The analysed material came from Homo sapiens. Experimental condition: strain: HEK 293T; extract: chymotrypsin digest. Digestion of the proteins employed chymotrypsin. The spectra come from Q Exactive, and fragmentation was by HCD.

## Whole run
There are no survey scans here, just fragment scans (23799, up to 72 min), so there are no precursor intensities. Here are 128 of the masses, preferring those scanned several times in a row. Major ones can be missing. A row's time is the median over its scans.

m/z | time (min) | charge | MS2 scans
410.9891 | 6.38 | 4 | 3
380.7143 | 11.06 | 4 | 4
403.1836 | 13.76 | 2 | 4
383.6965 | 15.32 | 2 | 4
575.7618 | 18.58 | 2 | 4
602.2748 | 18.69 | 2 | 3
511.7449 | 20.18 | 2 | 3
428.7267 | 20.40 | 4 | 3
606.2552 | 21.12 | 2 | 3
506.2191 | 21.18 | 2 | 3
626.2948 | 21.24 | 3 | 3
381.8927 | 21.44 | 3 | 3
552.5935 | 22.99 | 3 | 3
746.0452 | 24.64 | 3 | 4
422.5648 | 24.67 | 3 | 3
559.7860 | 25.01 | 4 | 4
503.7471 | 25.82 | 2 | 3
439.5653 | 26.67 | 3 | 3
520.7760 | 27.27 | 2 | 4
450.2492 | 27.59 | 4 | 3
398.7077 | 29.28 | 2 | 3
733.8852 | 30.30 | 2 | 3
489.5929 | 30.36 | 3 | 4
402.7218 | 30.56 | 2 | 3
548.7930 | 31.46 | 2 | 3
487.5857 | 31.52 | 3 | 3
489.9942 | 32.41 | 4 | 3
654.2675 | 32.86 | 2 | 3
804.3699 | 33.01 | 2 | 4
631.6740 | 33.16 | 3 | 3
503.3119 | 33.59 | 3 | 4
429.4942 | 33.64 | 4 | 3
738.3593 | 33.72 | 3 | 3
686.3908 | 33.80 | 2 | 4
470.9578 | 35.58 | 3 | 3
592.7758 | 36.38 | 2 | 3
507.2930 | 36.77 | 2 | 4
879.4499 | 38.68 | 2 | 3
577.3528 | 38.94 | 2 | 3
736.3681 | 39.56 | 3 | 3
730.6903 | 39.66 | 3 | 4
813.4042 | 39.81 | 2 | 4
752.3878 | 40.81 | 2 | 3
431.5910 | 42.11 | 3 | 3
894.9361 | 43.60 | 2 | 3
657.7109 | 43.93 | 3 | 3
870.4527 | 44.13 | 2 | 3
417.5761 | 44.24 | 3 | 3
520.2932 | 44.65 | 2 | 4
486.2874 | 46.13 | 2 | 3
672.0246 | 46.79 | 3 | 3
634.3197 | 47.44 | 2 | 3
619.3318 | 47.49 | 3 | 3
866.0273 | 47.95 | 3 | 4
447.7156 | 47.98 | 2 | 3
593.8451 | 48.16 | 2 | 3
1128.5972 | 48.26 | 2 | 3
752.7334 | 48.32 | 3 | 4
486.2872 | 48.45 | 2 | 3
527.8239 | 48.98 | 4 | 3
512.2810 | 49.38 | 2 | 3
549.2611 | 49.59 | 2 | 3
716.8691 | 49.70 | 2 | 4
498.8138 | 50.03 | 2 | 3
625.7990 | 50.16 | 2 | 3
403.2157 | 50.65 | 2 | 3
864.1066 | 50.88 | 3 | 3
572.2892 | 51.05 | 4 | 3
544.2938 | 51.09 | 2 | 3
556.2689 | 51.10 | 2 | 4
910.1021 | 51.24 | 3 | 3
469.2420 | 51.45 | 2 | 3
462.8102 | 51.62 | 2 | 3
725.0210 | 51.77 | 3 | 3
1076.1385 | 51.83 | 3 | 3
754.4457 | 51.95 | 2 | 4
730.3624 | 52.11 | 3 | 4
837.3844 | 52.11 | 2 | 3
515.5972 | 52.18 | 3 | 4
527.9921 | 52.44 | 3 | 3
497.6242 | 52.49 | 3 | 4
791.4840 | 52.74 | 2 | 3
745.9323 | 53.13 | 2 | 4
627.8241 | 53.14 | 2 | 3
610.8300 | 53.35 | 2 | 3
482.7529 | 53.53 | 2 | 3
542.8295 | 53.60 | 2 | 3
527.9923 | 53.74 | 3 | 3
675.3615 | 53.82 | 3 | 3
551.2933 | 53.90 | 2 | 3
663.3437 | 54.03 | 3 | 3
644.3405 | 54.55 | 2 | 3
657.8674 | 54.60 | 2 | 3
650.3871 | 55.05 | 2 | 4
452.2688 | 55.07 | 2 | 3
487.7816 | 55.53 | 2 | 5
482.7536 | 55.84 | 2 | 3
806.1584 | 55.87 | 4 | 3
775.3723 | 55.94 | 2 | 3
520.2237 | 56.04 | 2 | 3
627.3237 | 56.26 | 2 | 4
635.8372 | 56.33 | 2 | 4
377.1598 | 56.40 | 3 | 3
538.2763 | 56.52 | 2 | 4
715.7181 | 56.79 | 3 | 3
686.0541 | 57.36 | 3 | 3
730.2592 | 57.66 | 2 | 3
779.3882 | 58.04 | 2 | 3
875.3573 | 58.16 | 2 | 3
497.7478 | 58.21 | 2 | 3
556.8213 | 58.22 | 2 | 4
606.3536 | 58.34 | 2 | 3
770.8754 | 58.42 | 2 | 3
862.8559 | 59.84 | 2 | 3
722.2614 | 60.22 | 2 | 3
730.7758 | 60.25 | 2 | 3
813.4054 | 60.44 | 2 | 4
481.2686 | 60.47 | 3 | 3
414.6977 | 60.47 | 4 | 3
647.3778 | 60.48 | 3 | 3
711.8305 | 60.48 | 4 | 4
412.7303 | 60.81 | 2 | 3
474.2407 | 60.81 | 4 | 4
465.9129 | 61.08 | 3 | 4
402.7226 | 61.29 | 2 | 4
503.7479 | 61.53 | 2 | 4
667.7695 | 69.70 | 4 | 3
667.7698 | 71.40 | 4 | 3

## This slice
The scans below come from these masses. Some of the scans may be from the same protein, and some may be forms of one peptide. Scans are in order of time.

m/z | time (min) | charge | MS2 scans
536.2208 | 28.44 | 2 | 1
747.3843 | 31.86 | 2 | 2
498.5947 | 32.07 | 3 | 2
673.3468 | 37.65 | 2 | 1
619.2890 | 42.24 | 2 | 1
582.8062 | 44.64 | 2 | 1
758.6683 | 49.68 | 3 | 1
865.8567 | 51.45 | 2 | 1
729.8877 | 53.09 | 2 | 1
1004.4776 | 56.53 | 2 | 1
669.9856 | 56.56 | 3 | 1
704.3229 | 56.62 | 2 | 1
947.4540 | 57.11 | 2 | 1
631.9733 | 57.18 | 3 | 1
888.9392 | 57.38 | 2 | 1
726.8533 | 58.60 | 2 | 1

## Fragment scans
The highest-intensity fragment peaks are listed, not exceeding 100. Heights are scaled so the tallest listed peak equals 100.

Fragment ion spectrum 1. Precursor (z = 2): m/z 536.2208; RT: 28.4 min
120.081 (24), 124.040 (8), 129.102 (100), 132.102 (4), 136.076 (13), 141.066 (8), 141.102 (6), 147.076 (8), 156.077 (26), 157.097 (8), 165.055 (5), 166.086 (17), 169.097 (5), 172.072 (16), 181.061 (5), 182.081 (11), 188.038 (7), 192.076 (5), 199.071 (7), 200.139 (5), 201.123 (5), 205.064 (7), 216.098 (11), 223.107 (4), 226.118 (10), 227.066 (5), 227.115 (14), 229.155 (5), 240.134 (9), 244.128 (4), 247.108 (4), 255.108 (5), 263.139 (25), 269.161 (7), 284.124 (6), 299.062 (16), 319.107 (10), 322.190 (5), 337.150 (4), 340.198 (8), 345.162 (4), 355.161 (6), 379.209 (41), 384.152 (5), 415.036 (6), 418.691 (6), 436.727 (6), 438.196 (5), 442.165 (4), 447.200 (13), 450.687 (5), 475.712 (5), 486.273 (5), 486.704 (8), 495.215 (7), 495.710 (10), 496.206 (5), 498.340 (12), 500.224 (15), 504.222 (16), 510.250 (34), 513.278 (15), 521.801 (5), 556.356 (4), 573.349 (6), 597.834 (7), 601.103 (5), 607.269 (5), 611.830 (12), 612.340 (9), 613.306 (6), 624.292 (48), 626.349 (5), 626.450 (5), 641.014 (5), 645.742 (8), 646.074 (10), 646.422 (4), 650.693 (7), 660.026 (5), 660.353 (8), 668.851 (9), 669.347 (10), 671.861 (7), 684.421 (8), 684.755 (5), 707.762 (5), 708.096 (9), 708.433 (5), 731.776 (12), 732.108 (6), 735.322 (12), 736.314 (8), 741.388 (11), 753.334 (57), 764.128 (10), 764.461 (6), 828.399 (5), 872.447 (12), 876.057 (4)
Leading candidate: GGGM[Oxidation]ENMGRF, probability 99%
Fragment assignments: 120.081 -> imm(F), 166.086 -> y1, 172.072 -> b3, 255.108 -> b4-CH4SO, 319.107 -> b4, 322.190 -> y2, 379.209 -> y3, 384.152 -> b5-CH4SO, 418.691 -> y7-CH4SO++, 450.687 -> y7++, 504.222 -> p-CH4SO++, 510.250 -> y4, 607.269 -> y5-NH3, 624.292 -> y5, 735.322 -> y6-H2O, 736.314 -> y6-NH3, 753.334 -> y6

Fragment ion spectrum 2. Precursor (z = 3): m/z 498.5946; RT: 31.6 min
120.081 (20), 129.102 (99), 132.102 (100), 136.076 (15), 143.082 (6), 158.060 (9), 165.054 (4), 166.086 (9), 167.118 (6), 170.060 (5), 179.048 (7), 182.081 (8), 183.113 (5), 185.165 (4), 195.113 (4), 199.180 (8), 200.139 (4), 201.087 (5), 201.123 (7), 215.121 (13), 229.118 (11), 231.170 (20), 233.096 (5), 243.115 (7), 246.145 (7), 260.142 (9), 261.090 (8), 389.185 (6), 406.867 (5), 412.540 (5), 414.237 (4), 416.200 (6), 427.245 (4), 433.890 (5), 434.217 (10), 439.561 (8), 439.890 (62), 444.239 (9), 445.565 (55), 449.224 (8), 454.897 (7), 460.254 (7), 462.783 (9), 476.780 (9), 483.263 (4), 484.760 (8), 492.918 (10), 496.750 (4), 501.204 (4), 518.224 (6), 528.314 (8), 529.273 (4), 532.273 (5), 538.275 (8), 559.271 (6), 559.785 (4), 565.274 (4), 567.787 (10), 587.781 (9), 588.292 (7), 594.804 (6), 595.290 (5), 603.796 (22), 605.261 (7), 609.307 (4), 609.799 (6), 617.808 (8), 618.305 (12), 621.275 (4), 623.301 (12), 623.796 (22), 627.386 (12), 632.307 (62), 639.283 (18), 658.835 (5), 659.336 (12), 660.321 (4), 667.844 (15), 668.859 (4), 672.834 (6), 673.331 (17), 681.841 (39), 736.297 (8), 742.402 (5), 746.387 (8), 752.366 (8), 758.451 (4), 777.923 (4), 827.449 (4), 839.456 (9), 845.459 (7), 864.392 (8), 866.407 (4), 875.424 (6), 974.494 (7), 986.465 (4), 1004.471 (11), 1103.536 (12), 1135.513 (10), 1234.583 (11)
Leading candidate: KMEESMKKAAEVL, probability 99%
Fragment assignments: 132.102 -> y1, 231.170 -> y2, 243.115 -> b2-NH3, 260.142 -> b2, 389.185 -> b3, 492.918 -> p-NH3+++, 496.750 -> b8++, 501.204 -> b4-NH3, 518.224 -> b4, 532.273 -> b9++, 559.271 -> b10-NH3++, 567.787 -> b10++, 605.261 -> b5, 609.307 -> y11-NH3++, 623.301 -> b11-H2O++, 623.796 -> b11-NH3++, 632.307 -> b11++, 672.834 -> b12-H2O++, 673.331 -> b12-NH3++, 681.841 -> b12++, 736.297 -> b6, 864.392 -> b7

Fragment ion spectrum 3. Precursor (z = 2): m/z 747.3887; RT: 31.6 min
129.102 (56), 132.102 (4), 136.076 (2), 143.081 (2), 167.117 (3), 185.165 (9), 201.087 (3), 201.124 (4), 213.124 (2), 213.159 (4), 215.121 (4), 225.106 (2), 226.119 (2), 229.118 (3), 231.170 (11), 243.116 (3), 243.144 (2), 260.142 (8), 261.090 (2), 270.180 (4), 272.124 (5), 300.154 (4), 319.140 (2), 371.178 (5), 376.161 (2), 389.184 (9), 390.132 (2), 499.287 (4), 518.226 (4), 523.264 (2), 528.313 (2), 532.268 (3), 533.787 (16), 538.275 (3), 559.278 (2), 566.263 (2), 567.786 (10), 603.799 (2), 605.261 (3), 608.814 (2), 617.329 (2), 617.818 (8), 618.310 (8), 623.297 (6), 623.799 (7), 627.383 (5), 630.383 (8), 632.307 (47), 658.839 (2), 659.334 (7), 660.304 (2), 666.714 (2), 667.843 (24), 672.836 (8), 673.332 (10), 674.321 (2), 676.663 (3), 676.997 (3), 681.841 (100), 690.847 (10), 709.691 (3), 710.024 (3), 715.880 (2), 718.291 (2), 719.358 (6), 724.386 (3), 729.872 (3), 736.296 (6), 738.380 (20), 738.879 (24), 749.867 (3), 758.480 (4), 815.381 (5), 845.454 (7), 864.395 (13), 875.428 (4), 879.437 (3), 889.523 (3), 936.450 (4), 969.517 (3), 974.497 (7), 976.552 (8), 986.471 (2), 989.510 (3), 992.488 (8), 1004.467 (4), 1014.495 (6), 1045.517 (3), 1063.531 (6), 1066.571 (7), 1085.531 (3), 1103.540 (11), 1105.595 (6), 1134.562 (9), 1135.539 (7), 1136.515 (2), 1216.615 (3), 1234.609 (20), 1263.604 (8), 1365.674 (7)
The same neutral mass as scan 2, at another charge and at about the same time. The peaks in common include that scan's b6, b7, b9++, b10++, b11++, b12++, y1 and y2.
Leading candidate: KMEESMKKAAEVL, probability 99%
Fragment assignments: 132.102 -> y1, 143.081 -> internal AA, 201.087 -> internal AE, 201.124 -> internal EV-CO, 213.159 -> y2-H2O, 229.118 -> internal EV, 231.170 -> y2, 243.116 -> b2-NH3, 260.142 -> b2, 261.090 -> internal ME, 272.124 -> internal AAE, 300.154 -> internal AEV, 371.178 -> b3-H2O, 389.184 -> b3, 390.132 -> internal MEE, 518.226 -> b4, 523.264 -> b9-H2O++, 532.268 -> b9++, 559.278 -> b10-NH3++, 567.786 -> b10++, 605.261 -> b5, 608.814 -> y11-H2O++, 617.818 -> y11++, 623.297 -> b11-H2O++, 623.799 -> b11-NH3++, 630.383 -> y6, 632.307 -> b11++, 672.836 -> b12-H2O++, 673.332 -> b12-NH3++, 681.841 -> b12++, 718.291 -> b6-H2O, 736.296 -> b6, 738.380 -> p-H2O++, 738.879 -> p-NH3++, 758.480 -> y7, 864.395 -> b7, 889.523 -> y8, 976.552 -> y9, 992.488 -> b8, 1045.517 -> b9-H2O, 1063.531 -> b9, 1105.595 -> y10, 1134.562 -> b10, 1216.615 -> y11-H2O, 1263.604 -> b11, 1365.674 -> y12

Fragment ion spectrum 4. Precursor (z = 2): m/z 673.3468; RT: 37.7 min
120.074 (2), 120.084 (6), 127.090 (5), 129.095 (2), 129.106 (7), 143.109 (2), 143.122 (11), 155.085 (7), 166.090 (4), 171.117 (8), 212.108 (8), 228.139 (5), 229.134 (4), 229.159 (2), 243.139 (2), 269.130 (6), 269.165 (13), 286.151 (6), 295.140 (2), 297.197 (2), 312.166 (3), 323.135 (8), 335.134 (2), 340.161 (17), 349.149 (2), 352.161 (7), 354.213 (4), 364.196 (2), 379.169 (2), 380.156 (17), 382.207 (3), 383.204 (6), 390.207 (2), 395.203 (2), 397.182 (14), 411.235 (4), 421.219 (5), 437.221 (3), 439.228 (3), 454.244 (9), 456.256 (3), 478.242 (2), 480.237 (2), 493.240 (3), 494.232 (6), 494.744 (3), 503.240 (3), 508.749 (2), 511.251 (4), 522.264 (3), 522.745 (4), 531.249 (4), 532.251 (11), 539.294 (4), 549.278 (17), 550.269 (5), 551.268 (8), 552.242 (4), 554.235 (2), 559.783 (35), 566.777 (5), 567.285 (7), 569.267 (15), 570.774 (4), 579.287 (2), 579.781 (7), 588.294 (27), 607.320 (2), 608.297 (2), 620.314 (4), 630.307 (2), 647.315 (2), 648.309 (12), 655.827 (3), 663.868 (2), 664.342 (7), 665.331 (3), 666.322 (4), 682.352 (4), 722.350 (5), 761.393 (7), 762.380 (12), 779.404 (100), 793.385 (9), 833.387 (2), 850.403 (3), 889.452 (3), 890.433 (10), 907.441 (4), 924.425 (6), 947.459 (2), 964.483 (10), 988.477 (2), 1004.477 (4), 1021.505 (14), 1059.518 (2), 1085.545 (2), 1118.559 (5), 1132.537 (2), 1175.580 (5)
Leading candidate: GLGPGGQPIDANHL, probability 99%
Fragment assignments: 340.161 -> internal PGGQ, 354.213 -> a5, 364.196 -> b5-H2O, 382.207 -> b5, 383.204 -> y3, 390.207 -> y7++, 411.235 -> a6, 421.219 -> b6-H2O, 439.228 -> b6, 454.244 -> y4, 511.251 -> y10++, 539.294 -> a7, 549.278 -> b7-H2O, 552.242 -> y5-NH3, 559.783 -> y11++, 567.285 -> b7, 569.267 -> y5, 579.287 -> y12-H2O++, 579.781 -> y12-NH3++, 588.294 -> y12++, 647.315 -> b8-NH3, 648.309 -> internal PIDANH, 664.342 -> b8, 665.331 -> y6-NH3, 682.352 -> y6, 761.393 -> y7-H2O, 762.380 -> y7-NH3, 779.404 -> y7, 889.452 -> y8-H2O, 890.433 -> y8-NH3, 947.459 -> y9-NH3, 964.483 -> y9, 1004.477 -> y10-NH3, 1021.505 -> y10, 1059.518 -> b12-H2O, 1118.559 -> y11, 1175.580 -> y12

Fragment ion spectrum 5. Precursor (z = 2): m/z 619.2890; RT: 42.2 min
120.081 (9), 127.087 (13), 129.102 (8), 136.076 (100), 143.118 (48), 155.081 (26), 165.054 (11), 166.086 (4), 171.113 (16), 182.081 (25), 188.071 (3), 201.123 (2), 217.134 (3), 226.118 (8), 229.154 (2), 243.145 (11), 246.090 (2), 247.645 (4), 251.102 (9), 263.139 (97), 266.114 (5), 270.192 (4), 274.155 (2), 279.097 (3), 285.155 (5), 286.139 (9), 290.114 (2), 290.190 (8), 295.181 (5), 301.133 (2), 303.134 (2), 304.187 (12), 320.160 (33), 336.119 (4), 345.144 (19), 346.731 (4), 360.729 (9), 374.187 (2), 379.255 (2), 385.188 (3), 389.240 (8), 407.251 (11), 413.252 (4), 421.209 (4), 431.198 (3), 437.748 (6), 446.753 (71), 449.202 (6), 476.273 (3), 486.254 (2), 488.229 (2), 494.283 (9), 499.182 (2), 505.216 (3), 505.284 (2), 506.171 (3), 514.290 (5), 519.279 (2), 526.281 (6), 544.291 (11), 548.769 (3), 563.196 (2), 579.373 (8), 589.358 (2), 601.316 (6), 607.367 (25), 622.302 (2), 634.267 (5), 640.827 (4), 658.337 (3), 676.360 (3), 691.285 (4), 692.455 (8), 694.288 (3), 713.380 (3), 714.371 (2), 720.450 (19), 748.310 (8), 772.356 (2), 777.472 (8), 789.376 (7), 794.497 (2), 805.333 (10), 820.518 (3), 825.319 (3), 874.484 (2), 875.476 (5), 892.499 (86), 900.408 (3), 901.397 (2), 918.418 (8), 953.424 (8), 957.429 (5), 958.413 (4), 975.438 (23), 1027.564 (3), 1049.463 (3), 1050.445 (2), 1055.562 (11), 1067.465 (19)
Leading candidate: GINKMGGMEGPF, probability 99%
Fragment assignments: 120.081 -> imm(F), 143.118 -> a2, 166.086 -> y1, 171.113 -> b2, 246.090 -> internal MGG, 263.139 -> y2, 285.155 -> b3, 320.160 -> y3, 374.187 -> internal NKM, 413.252 -> b4, 449.202 -> y4, 488.229 -> b10++, 526.281 -> b5-H2O, 544.291 -> b5, 601.316 -> b6, 658.337 -> b7, 694.288 -> y7, 772.356 -> b8-NH3, 789.376 -> b8, 825.319 -> y8, 900.408 -> b9-H2O, 901.397 -> b9-NH3, 918.418 -> b9, 953.424 -> y9, 957.429 -> b10-H2O, 958.413 -> b10-NH3, 975.438 -> b10, 1049.463 -> y10-H2O, 1050.445 -> y10-NH3, 1067.465 -> y10

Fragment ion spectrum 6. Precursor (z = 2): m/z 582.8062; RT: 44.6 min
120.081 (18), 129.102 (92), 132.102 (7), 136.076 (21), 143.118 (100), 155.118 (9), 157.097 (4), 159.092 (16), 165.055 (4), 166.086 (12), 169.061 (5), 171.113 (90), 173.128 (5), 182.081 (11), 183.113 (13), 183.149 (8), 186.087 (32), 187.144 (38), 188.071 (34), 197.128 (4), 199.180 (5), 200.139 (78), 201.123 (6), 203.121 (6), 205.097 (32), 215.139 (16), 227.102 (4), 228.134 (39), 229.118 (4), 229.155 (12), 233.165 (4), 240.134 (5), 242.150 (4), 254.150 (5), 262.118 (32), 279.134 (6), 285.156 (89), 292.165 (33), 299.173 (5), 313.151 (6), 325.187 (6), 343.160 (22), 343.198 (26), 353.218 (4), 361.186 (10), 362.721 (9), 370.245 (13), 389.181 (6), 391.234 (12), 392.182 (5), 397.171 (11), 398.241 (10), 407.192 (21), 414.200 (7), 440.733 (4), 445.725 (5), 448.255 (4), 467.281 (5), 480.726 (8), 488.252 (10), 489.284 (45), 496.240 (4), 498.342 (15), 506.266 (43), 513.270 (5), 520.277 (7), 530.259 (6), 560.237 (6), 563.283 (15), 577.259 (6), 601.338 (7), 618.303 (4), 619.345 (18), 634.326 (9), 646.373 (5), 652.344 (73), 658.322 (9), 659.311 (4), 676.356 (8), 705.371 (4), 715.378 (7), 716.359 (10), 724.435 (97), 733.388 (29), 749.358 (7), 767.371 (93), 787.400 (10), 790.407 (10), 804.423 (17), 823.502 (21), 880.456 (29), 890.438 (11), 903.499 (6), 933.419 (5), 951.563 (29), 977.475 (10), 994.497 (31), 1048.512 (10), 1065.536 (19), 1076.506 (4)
Leading candidate: VANLDYKVGW, probability 99%
Fragment assignments: 129.102 -> internal VG-CO, 136.076 -> imm(Y), 143.118 -> a2, 157.097 -> internal VG, 159.092 -> imm(W), 171.113 -> b2, 186.087 -> internal AN, 200.139 -> internal NL-CO, 201.123 -> internal LD-CO, 205.097 -> y1, 228.134 -> internal NL, 229.118 -> internal LD, 262.118 -> y2, 285.156 -> b3, 292.165 -> internal YK, 299.173 -> internal ANL, 343.160 -> internal NLD, 361.186 -> y3, 370.245 -> a4, 391.234 -> internal YKV, 392.182 -> internal LDY, 398.241 -> b4, 407.192 -> internal DYK, 414.200 -> internal ANLD, 440.733 -> y7++, 448.255 -> internal YKVG, 489.284 -> y4, 496.240 -> b5-NH3, 513.270 -> b5, 520.277 -> internal LDYK, 652.344 -> y5, 658.322 -> b6-H2O, 749.358 -> y6-H2O, 767.371 -> y6, 787.400 -> b7-NH3, 804.423 -> b7, 880.456 -> y7, 903.499 -> b8, 977.475 -> y8-NH3, 994.497 -> y8, 1048.512 -> y9-NH3, 1065.536 -> y9

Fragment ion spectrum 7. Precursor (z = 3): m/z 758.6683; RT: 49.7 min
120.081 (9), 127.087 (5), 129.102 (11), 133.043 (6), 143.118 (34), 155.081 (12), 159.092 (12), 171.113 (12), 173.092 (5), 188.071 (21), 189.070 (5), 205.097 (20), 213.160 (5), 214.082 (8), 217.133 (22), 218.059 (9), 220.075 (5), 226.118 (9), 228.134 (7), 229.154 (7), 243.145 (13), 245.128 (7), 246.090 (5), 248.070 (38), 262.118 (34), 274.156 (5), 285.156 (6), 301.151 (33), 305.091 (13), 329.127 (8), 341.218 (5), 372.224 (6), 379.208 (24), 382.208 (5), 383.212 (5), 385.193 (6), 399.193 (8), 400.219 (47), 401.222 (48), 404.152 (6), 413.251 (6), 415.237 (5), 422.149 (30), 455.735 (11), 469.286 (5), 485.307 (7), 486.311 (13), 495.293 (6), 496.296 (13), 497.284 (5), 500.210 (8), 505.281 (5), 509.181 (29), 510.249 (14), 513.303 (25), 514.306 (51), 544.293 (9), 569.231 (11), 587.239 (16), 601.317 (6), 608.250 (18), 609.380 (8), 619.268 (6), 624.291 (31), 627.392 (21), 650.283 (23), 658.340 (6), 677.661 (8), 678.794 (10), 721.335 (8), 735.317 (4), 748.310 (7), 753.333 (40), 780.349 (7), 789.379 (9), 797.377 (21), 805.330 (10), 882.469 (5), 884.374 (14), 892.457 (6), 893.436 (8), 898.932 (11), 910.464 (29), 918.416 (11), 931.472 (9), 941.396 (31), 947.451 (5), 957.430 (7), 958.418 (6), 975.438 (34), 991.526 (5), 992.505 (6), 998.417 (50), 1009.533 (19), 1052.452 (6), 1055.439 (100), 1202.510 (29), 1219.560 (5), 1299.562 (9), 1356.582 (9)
Compared with scan 5, this peptide measures about 1036.42 Da heavier. The peaks in common include that scan's b3, b4, b5, b6, b7, b8, b9 and b10. Shifted by that mass: scan 5's y1 to 1202.510 (y11 here), y2 to 1299.562 (y12 here), y3 to 1356.582 (y13 here).
Leading candidate: GINKMGGMEGPFGGGMENMGRF, probability 99%
Fragment assignments: 120.081 -> imm(F), 143.118 -> a2, 171.113 -> b2, 246.090 -> internal MGG, 262.118 -> internal FGG, 285.156 -> b3, 379.208 -> y3, 413.251 -> b4, 510.249 -> y4, 544.293 -> b5, 601.317 -> b6, 624.291 -> y5, 650.283 -> y12++, 658.340 -> b7, 678.794 -> y13++, 735.317 -> y6-H2O, 753.333 -> y6, 789.379 -> b8, 884.374 -> y7, 918.416 -> b9, 941.396 -> y8, 957.430 -> b10-H2O, 958.418 -> b10-NH3, 975.438 -> b10, 998.417 -> y9, 1052.452 -> y20++, 1055.439 -> y10, 1202.510 -> y11, 1219.560 -> b12, 1299.562 -> y12, 1356.582 -> y13

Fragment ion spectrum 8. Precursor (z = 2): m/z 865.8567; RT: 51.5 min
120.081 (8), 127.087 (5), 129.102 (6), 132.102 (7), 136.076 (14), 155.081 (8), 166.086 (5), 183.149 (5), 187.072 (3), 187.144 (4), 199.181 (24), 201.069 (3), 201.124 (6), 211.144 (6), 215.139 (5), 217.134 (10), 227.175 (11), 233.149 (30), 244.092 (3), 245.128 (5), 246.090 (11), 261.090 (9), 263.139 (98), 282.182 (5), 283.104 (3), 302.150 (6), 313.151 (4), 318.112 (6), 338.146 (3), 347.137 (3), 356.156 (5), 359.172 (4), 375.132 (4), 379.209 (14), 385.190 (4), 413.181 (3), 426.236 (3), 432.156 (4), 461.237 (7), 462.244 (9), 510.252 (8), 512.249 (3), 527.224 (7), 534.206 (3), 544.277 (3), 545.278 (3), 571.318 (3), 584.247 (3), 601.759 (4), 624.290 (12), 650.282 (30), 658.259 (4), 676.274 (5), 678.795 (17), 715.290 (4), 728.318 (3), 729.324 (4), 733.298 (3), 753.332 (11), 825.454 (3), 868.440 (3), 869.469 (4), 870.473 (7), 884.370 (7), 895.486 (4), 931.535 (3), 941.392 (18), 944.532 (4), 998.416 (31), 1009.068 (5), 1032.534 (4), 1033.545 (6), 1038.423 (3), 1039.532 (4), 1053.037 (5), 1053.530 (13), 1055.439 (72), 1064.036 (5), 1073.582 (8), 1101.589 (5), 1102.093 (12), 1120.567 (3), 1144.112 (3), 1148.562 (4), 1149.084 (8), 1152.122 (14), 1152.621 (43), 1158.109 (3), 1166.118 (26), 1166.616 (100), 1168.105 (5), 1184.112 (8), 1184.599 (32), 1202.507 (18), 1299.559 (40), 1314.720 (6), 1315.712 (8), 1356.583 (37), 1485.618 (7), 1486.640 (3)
Compared with scan 7, this peptide measures about 543.28 Da lighter. Shared peaks include scan 7's y8, y9, y10, y11, y12, y12++, y13 and y13++. Shifted by that mass: scan 7's b8 to 246.090 (b3 here), b9 to 375.132 (b4 here), b10 to 432.156 (b5 here), b12 to 676.274 (b7 here).
Leading candidate: GGMEGPFGGGMENMGRF, probability 99%
Fragment assignments: 120.081 -> imm(F), 166.086 -> y1, 246.090 -> b3, 302.150 -> internal GPF, 318.112 -> internal GME, 347.137 -> a4, 359.172 -> internal GPFG, 375.132 -> b4, 379.209 -> y3, 432.156 -> b5, 510.252 -> y4, 601.759 -> y11++, 624.290 -> y5, 650.282 -> y12++, 658.259 -> b7-H2O, 676.274 -> b7, 678.795 -> y13++, 715.290 -> b8-H2O, 733.298 -> b8, 753.332 -> y6, 884.370 -> y7, 941.392 -> y8, 998.416 -> y9, 1038.423 -> y10-NH3, 1055.439 -> y10, 1202.507 -> y11, 1299.559 -> y12, 1356.583 -> y13, 1485.618 -> y14

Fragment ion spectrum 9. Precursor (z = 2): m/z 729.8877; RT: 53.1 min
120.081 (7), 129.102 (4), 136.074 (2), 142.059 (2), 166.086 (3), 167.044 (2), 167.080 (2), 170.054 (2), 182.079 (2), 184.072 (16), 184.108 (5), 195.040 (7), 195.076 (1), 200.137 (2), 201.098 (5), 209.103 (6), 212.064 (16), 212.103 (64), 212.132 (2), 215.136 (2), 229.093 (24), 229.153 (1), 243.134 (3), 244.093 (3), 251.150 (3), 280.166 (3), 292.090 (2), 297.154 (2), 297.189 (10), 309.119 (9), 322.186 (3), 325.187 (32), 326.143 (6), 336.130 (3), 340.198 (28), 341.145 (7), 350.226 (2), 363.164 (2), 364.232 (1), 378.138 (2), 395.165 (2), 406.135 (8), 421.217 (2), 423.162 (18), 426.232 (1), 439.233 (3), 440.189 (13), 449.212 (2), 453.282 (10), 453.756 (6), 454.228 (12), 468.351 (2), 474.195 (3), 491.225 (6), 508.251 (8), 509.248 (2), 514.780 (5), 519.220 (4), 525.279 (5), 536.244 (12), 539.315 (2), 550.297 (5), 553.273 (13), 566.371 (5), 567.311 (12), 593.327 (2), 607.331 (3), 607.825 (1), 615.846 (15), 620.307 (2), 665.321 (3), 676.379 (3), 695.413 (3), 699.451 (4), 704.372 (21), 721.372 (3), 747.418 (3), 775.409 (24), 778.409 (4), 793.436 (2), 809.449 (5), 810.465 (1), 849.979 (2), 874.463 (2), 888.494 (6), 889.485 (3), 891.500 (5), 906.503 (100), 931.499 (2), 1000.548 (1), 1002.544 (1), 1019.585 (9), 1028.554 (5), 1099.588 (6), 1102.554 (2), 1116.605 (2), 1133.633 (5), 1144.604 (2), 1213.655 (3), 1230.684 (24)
Leading candidate: NNPNIPNEIIHAL, probability 99%
Fragment assignments: 184.108 -> internal NP-CO, 201.098 -> a2, 209.103 -> internal HA, 212.064 -> b2-NH3, 212.103 -> internal NP, 229.093 -> b2, 243.134 -> internal EI, 244.093 -> internal NE, 251.150 -> internal IH, 309.119 -> b3-NH3, 322.186 -> y3-H2O, 325.187 -> internal PNI, 326.143 -> b3, 340.198 -> y3, 341.145 -> internal PNE, 364.232 -> internal IIH, 423.162 -> b4-NH3, 439.233 -> internal NPNI, 440.189 -> b4, 453.282 -> y4, 453.756 -> y8++, 454.228 -> internal IPNE, 525.279 -> a5, 536.244 -> b5-NH3, 553.273 -> b5, 566.371 -> y5, 567.311 -> internal PNEII, 607.331 -> y11-NH3++, 615.846 -> y11++, 620.307 -> b11-NH3++, 665.321 -> internal PNIPNE, 695.413 -> y6, 704.372 -> internal PNEIIH, 721.372 -> p-NH3++, 809.449 -> y7, 888.494 -> y8-H2O, 889.485 -> y8-NH3, 906.503 -> y8, 1019.585 -> y9, 1102.554 -> b10-NH3, 1116.605 -> y10-NH3, 1133.633 -> y10, 1213.655 -> y11-NH3, 1230.684 -> y11

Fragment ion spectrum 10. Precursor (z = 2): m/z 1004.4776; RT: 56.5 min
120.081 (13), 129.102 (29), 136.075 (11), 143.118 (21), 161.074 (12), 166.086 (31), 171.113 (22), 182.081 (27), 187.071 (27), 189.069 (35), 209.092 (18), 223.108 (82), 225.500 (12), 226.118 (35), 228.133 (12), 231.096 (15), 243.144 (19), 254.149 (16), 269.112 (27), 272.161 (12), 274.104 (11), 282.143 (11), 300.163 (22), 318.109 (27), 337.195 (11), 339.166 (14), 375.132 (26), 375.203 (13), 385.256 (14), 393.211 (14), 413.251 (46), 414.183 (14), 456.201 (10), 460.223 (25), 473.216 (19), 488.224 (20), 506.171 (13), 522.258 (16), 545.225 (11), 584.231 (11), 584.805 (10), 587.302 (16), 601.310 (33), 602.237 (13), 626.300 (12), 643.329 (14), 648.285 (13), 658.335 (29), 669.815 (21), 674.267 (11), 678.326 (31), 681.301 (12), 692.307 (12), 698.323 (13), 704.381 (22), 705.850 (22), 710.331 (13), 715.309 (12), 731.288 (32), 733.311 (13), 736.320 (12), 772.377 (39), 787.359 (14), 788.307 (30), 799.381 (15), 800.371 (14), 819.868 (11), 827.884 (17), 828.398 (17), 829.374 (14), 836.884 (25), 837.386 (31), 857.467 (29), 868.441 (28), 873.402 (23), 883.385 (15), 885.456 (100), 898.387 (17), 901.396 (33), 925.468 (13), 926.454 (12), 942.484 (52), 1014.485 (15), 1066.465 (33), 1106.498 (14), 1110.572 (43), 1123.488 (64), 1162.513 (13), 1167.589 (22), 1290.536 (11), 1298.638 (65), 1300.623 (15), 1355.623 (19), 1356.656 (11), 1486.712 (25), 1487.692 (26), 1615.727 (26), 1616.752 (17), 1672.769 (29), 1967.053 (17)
Leading candidate: NKGIGMGNIGPAGMGMEGIGF, probability 99%
Fragment assignments: 120.081 -> imm(F), 143.118 -> internal GI-CO, 161.074 -> internal GM-CO, 166.086 -> y1, 171.113 -> internal GI, 187.071 -> internal EG, 189.069 -> internal GM, 223.108 -> y2, 226.118 -> b2-NH3, 228.133 -> internal NI, 243.144 -> b2, 300.163 -> b3, 375.132 -> internal GMEG, 375.203 -> y4-H2O, 385.256 -> a4, 393.211 -> y4, 413.251 -> b4, 414.183 -> internal PAGMG, 522.258 -> y5, 601.310 -> b6, 658.335 -> b7, 669.815 -> b15-NH3++, 678.326 -> b15++, 692.307 -> y7-H2O, 710.331 -> y7, 772.377 -> b8, 799.381 -> b17-H2O++, 827.884 -> b18-H2O++, 836.884 -> b18++, 837.386 -> b18++ 13C, 857.467 -> a9, 868.441 -> b9-NH3, 885.456 -> b9, 898.387 -> y9, 925.468 -> b10-NH3, 942.484 -> b10, 1066.465 -> y11, 1110.572 -> b12, 1123.488 -> y12, 1167.589 -> b13, 1298.638 -> b14, 1486.712 -> b16, 1615.727 -> b17, 1672.769 -> b18

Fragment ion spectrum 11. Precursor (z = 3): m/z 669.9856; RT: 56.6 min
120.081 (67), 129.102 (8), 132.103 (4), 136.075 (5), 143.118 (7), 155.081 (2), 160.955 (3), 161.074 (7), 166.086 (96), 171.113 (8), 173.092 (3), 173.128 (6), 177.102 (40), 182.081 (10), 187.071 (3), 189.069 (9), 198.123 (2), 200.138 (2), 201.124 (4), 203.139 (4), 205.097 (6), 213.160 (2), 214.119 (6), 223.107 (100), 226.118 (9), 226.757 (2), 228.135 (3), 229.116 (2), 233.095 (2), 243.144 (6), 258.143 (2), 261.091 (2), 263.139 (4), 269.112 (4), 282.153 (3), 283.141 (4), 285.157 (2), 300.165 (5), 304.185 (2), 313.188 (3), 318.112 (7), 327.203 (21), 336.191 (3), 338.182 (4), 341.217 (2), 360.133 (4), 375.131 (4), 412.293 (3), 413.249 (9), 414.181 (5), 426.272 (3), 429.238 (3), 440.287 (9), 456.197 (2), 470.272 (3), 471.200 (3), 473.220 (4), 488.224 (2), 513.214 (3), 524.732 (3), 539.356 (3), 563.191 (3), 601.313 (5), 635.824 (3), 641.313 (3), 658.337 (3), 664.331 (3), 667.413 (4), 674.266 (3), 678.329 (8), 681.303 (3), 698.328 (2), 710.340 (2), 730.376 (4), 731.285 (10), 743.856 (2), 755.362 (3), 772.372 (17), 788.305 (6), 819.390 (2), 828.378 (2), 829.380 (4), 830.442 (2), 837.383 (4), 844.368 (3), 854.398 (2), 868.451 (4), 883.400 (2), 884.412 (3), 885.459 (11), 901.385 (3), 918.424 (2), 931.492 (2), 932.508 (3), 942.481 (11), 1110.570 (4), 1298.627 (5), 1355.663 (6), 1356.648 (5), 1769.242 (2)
Same neutral mass as scan 10, at another charge and at about the same time. Shared peaks include that scan's b8, b9, b10, b12, b14, b15++, y1 and y2.
Leading candidate: NKGIGMGNIGPAGMGMEGIGF, probability 99%
Fragment assignments: 120.081 -> imm(F), 143.118 -> internal GI-CO, 155.081 -> internal GP, 161.074 -> internal GM-CO, 166.086 -> y1, 171.113 -> internal GI, 187.071 -> internal EG, 189.069 -> internal GM, 198.123 -> b4-H2O++, 200.138 -> internal NI-CO, 205.097 -> y2-H2O, 223.107 -> y2, 226.118 -> b2-NH3, 228.135 -> internal NI, 233.095 -> internal ME-CO, 243.144 -> b2, 261.091 -> internal ME, 282.153 -> b3-H2O, 283.141 -> b3-NH3, 285.157 -> internal GNI, 300.165 -> b3, 318.112 -> internal GME, 336.191 -> y3, 360.133 -> internal GMGN, 375.131 -> internal GMEG, 413.249 -> b4, 414.181 -> internal PAGMG, 470.272 -> b5, 601.313 -> b6, 641.313 -> b7-NH3, 658.337 -> b7, 678.329 -> b15++, 743.856 -> b16++, 772.372 -> b8, 828.378 -> b18-NH3++, 884.412 -> b19-H2O++, 885.459 -> b9, 942.481 -> b10, 1110.570 -> b12, 1298.627 -> b14, 1355.663 -> b15

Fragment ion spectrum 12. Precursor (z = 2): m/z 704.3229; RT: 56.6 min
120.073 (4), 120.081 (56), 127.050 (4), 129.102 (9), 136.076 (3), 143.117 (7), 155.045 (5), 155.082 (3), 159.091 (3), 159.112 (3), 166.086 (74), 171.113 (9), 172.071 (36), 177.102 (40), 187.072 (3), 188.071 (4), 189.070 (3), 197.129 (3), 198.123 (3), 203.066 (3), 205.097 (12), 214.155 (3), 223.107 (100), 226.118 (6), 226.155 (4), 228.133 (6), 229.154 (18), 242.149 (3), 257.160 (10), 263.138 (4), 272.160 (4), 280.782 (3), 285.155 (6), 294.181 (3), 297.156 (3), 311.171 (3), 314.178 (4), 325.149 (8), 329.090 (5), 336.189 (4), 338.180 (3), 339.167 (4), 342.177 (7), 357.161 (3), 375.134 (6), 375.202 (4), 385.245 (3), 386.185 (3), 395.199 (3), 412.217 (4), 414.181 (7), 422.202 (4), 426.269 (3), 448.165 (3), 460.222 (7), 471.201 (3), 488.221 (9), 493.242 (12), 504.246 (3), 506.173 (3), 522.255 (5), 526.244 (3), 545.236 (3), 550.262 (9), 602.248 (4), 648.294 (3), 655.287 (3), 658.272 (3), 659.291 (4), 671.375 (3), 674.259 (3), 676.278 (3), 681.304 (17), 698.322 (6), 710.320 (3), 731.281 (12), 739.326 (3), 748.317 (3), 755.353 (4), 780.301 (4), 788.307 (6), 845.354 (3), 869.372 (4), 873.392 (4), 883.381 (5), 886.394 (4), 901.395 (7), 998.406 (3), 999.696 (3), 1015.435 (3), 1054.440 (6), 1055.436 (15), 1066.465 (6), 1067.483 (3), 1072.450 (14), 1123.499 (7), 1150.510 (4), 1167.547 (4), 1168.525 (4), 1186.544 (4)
Against scan 11, the neutral mass is about 600.30 Da lighter. Recurring here: scan 11's y1, y2 and y3. Shifted by that mass: that scan's b8 to 172.071 (b2 here), b9 to 285.155 (b3 here), b10 to 342.177 (b4 here), b14 to 698.322 (b8 here), b15 to 755.353 (b9 here).
Leading candidate: GNIGPAGMGMEGIGF, probability 98%
Fragment assignments: 120.081 -> imm(F), 143.117 -> internal IG-CO, 155.045 -> b2-NH3, 155.082 -> internal GP, 166.086 -> y1, 171.113 -> internal IG, 172.071 -> b2, 187.072 -> internal EG, 189.070 -> internal GM, 205.097 -> y2-H2O, 223.107 -> y2, 226.118 -> internal GPA, 228.133 -> internal NI, 257.160 -> a3, 285.155 -> b3, 325.149 -> b4-NH3, 336.189 -> y3, 342.177 -> b4, 357.161 -> internal PAGM, 375.134 -> internal GMEG, 375.202 -> y4-H2O, 414.181 -> internal PAGMG, 422.202 -> b5-NH3, 493.242 -> b6-NH3, 504.246 -> y5-H2O, 522.255 -> y5, 550.262 -> b7-NH3, 681.304 -> b8-NH3, 698.322 -> b8, 710.320 -> y7, 755.353 -> b9, 869.372 -> b10-NH3, 886.394 -> b10, 998.406 -> b11-NH3, 1015.435 -> b11, 1054.440 -> b12-H2O, 1055.436 -> b12-NH3, 1066.465 -> y11, 1072.450 -> b12, 1123.499 -> y12, 1167.547 -> b13-H2O, 1168.525 -> b13-NH3

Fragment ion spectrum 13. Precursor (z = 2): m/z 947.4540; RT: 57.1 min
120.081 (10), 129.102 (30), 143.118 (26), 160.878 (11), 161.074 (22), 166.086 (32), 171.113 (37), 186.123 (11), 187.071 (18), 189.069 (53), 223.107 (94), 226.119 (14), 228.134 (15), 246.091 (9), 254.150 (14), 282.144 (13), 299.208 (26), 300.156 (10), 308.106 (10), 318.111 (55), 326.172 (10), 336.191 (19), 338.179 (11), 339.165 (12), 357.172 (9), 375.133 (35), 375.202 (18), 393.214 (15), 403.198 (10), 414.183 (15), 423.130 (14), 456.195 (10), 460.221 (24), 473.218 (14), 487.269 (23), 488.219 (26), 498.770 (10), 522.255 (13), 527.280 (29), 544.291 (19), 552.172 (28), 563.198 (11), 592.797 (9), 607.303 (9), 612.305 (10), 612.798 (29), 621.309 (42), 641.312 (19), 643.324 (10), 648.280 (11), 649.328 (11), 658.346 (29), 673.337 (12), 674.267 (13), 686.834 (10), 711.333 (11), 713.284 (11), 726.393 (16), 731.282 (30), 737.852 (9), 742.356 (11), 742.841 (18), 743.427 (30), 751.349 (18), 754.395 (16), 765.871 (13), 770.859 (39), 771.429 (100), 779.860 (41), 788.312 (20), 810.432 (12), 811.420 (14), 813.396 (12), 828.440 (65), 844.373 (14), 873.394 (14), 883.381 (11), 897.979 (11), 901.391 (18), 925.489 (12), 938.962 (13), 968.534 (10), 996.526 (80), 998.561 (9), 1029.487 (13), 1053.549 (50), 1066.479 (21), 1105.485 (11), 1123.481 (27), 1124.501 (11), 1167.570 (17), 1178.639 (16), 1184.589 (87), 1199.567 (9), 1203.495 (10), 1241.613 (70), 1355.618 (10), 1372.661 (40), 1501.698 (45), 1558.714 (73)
Compared with scan 11, this peptide measures about 114.04 Da lighter. The peaks in common include scan 11's y1, y2 and y3. Moved by the same mass: scan 11's b3 to 186.123 (b2 here), b4 to 299.208 (b3 here), b6 to 487.269 (b5 here), b7 to 544.291 (b6 here), b10 to 828.440 (b9 here).
Leading candidate: KGIGMGNIGPAGMGMEGIGF, probability 99%
Fragment assignments: 120.081 -> imm(F), 143.118 -> internal GI-CO, 161.074 -> internal GM-CO, 166.086 -> y1, 171.113 -> internal GI, 186.123 -> b2, 187.071 -> internal EG, 189.069 -> internal GM, 223.107 -> y2, 226.119 -> internal GPA, 228.134 -> internal NI, 246.091 -> internal GMG, 282.144 -> internal EGI-H2O, 299.208 -> b3, 300.156 -> internal EGI, 318.111 -> internal GME, 336.191 -> y3, 375.133 -> internal GMEG, 375.202 -> y4-H2O, 393.214 -> y4, 414.183 -> internal PAGMG, 487.269 -> b5, 498.770 -> b11++, 522.255 -> y5, 527.280 -> b12++, 544.291 -> b6, 592.797 -> b13++, 612.305 -> b14-H2O++, 612.798 -> b14-NH3++, 621.309 -> b14++, 641.312 -> b7-NH3, 686.834 -> b15++, 742.841 -> b16-NH3++, 751.349 -> b16++, 754.395 -> b8-NH3, 770.859 -> b17-H2O++, 779.860 -> b17++, 810.432 -> b9-H2O, 811.420 -> b9-NH3, 828.440 -> b9, 925.489 -> b10, 968.534 -> a11, 996.526 -> b11, 1053.549 -> b12, 1066.479 -> y11, 1105.485 -> y12-H2O, 1123.481 -> y12, 1167.570 -> b13-NH3, 1184.589 -> b13, 1241.613 -> b14, 1355.618 -> b15-NH3, 1372.661 -> b15, 1501.698 -> b16, 1558.714 -> b17

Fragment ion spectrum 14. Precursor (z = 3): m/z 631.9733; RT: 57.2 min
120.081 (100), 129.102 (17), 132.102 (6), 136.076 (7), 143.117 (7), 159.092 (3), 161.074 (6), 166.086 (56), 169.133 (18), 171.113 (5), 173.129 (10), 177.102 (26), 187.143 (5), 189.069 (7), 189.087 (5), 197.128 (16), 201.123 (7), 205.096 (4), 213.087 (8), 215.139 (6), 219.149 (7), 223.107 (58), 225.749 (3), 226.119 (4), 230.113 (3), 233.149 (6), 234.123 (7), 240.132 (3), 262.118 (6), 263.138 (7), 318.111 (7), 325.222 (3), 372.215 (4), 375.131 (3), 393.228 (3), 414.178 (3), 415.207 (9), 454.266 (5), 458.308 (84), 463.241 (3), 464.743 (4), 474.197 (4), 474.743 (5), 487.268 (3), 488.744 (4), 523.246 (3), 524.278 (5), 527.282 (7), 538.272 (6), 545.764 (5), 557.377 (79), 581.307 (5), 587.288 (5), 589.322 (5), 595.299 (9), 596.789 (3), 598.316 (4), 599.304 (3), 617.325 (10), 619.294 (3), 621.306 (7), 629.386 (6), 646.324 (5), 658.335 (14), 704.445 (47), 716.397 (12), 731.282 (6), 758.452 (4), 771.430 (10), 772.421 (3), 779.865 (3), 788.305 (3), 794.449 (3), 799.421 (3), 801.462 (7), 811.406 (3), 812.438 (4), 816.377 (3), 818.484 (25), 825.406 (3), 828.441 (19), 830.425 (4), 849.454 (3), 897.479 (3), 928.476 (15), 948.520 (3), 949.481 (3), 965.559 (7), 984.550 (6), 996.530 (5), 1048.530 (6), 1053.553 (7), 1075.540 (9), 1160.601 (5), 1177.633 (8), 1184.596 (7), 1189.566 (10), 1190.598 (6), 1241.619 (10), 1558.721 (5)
Same neutral mass as scan 13, in a different charge state and at about the same time. The peaks in common include that scan's b12++, b13, b14, b14++, b17, b17++, y1 and y2.
Leading candidate: KGIGMGNIGPAGMGMEGIGF, probability 99%
Fragment assignments: 120.081 -> imm(F), 166.086 -> y1, 205.096 -> y2-H2O, 223.107 -> y2, 226.119 -> internal GPA, 318.111 -> internal GME, 375.131 -> internal GMEG, 414.178 -> internal PAGMG, 487.268 -> b5, 527.282 -> b12++, 621.306 -> b14++, 658.335 -> b7, 771.430 -> b8, 779.865 -> b17++, 811.406 -> b9-NH3, 828.441 -> b9, 996.530 -> b11, 1053.553 -> b12, 1184.596 -> b13, 1241.619 -> b14, 1558.721 -> b17

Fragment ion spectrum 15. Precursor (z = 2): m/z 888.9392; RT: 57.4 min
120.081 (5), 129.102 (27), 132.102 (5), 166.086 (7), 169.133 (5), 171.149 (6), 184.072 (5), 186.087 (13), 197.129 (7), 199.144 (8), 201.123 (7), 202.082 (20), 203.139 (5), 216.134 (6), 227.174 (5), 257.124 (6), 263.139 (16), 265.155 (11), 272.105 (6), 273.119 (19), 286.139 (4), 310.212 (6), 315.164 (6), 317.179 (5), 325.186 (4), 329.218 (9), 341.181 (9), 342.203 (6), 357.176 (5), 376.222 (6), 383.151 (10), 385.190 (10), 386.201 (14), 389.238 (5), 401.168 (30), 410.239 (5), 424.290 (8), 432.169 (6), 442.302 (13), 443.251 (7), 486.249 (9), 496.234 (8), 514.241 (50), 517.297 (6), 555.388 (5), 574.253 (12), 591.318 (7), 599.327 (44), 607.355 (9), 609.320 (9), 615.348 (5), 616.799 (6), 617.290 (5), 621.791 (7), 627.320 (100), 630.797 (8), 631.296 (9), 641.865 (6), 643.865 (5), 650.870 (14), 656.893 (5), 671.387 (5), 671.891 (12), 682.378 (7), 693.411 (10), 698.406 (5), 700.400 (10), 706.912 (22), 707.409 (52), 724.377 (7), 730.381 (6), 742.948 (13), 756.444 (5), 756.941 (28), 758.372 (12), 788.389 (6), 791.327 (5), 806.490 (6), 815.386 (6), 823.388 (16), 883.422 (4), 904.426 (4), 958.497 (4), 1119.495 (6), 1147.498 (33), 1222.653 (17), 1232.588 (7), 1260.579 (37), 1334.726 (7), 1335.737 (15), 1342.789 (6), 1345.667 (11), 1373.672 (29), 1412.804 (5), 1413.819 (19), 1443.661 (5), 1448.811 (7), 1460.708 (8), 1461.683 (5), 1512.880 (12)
Leading candidate: GSGMNMGRINEILSNAL, probability 99%
Fragment assignments: 132.102 -> y1, 184.072 -> b3-H2O, 202.082 -> b3, 203.139 -> y2, 317.179 -> y3, 386.201 -> y4-H2O, 517.297 -> y5, 574.253 -> b11++, 621.791 -> b12-H2O++, 630.797 -> b12++, 631.296 -> b12++ 13C, 791.327 -> b8, 823.388 -> b16++, 1119.495 -> a11, 1147.498 -> b11, 1232.588 -> a12, 1260.579 -> b12, 1345.667 -> a13, 1373.672 -> b13, 1443.661 -> b14-NH3, 1460.708 -> b14
Likely interfering peptide: ISKIISSDRDLLAVVF, charge 2, m/z 888.52; its peaks: 166.086 -> y1, 201.123 -> b2, 265.155 -> y2, 329.218 -> b3, 442.302 -> b4, 555.388 -> b5, 1334.726 -> y12, 1412.804 -> b13

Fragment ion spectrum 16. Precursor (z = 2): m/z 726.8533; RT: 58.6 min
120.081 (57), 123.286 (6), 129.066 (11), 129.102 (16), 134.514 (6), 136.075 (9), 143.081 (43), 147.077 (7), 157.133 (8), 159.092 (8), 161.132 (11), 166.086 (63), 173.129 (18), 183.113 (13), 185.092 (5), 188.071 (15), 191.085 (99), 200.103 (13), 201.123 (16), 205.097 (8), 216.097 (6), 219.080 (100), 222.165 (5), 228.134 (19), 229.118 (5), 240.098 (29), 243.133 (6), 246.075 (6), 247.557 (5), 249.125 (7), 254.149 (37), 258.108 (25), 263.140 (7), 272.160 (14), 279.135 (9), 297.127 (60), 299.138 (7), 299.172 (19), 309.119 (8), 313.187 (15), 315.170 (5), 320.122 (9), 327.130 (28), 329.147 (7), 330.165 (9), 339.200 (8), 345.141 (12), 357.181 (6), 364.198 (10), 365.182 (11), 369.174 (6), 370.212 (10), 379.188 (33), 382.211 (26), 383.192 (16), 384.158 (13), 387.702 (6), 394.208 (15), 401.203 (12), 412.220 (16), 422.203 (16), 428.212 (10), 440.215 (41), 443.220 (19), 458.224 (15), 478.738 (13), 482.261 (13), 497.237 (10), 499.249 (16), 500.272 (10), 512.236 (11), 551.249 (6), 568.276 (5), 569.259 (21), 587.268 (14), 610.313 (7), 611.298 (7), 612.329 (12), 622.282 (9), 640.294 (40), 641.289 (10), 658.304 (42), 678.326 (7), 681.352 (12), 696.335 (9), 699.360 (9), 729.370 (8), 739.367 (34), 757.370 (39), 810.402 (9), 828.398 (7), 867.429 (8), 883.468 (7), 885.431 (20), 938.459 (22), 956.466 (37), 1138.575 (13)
Leading candidate: EQSIEAVQAISMF, probability 99%
Fragment assignments: 120.081 -> imm(F), 166.086 -> y1, 173.129 -> internal SI-CO, 183.113 -> internal SI-H2O, 191.085 -> internal SM-CO, 200.103 -> internal QA, 201.123 -> internal SI, 216.097 -> internal QS, 219.080 -> internal SM, 228.134 -> internal VQ, 240.098 -> b2-H2O, 243.133 -> internal IE, 254.149 -> internal AIS-H2O, 258.108 -> b2, 272.160 -> internal AIS, 297.127 -> y2, 299.172 -> internal AVQ, 313.187 -> internal QAI, 327.130 -> b3-H2O, 330.165 -> internal SIE, 345.141 -> b3, 384.158 -> y3, 401.203 -> internal SIEA, 428.212 -> internal EAVQ, 440.215 -> b4-H2O, 458.224 -> b4, 497.237 -> y4, 568.276 -> y5, 569.259 -> b5-H2O, 587.268 -> b5, 640.294 -> b6-H2O, 658.304 -> b6, 678.326 -> y6-H2O, 696.335 -> y6, 739.367 -> b7-H2O, 757.370 -> b7, 867.429 -> b8-H2O, 885.431 -> b8, 938.459 -> b9-H2O, 956.466 -> b9, 1138.575 -> b11-H2O

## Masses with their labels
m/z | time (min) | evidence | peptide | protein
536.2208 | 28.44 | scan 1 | GGGM[Oxidation]ENMGRF | HNRNPM
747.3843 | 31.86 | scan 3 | KMEESMKKAAEVL | HNRNPM
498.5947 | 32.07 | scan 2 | KMEESMKKAAEVL | HNRNPM
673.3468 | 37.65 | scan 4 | GLGPGGQPIDANHL | HNRNPM
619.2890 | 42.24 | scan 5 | GINKMGGMEGPF | HNRNPM
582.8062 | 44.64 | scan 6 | VANLDYKVGW | HNRNPM
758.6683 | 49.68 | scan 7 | GINKMGGMEGPFGGGMENMGRF | HNRNPM
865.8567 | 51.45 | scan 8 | GGMEGPFGGGMENMGRF | HNRNPM
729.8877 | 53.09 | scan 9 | NNPNIPNEIIHAL | HNRNPM
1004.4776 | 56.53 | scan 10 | NKGIGMGNIGPAGMGMEGIGF | HNRNPM
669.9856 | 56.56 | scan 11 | NKGIGMGNIGPAGMGMEGIGF | HNRNPM
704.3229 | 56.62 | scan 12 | GNIGPAGMGMEGIGF | HNRNPM
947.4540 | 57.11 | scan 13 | KGIGMGNIGPAGMGMEGIGF | HNRNPM
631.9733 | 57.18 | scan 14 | KGIGMGNIGPAGMGMEGIGF | HNRNPM
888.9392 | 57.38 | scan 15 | GSGMNMGRINEILSNAL | HNRNPM
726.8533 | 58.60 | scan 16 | EQSIEAVQAISMF | HNRNPM

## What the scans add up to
- Scans 1, 2, 3, 4, 5, 6, 7, 8, 9, 10, 11, 12, 13, 14, 15 and 16: 13 peptides of Heterogeneous nuclear ribonucleoprotein M (HNRNPM, P52272). These scans cover residues 120-132, 185-197, 208-217, 252-264 and 307-380 of its 730 residues.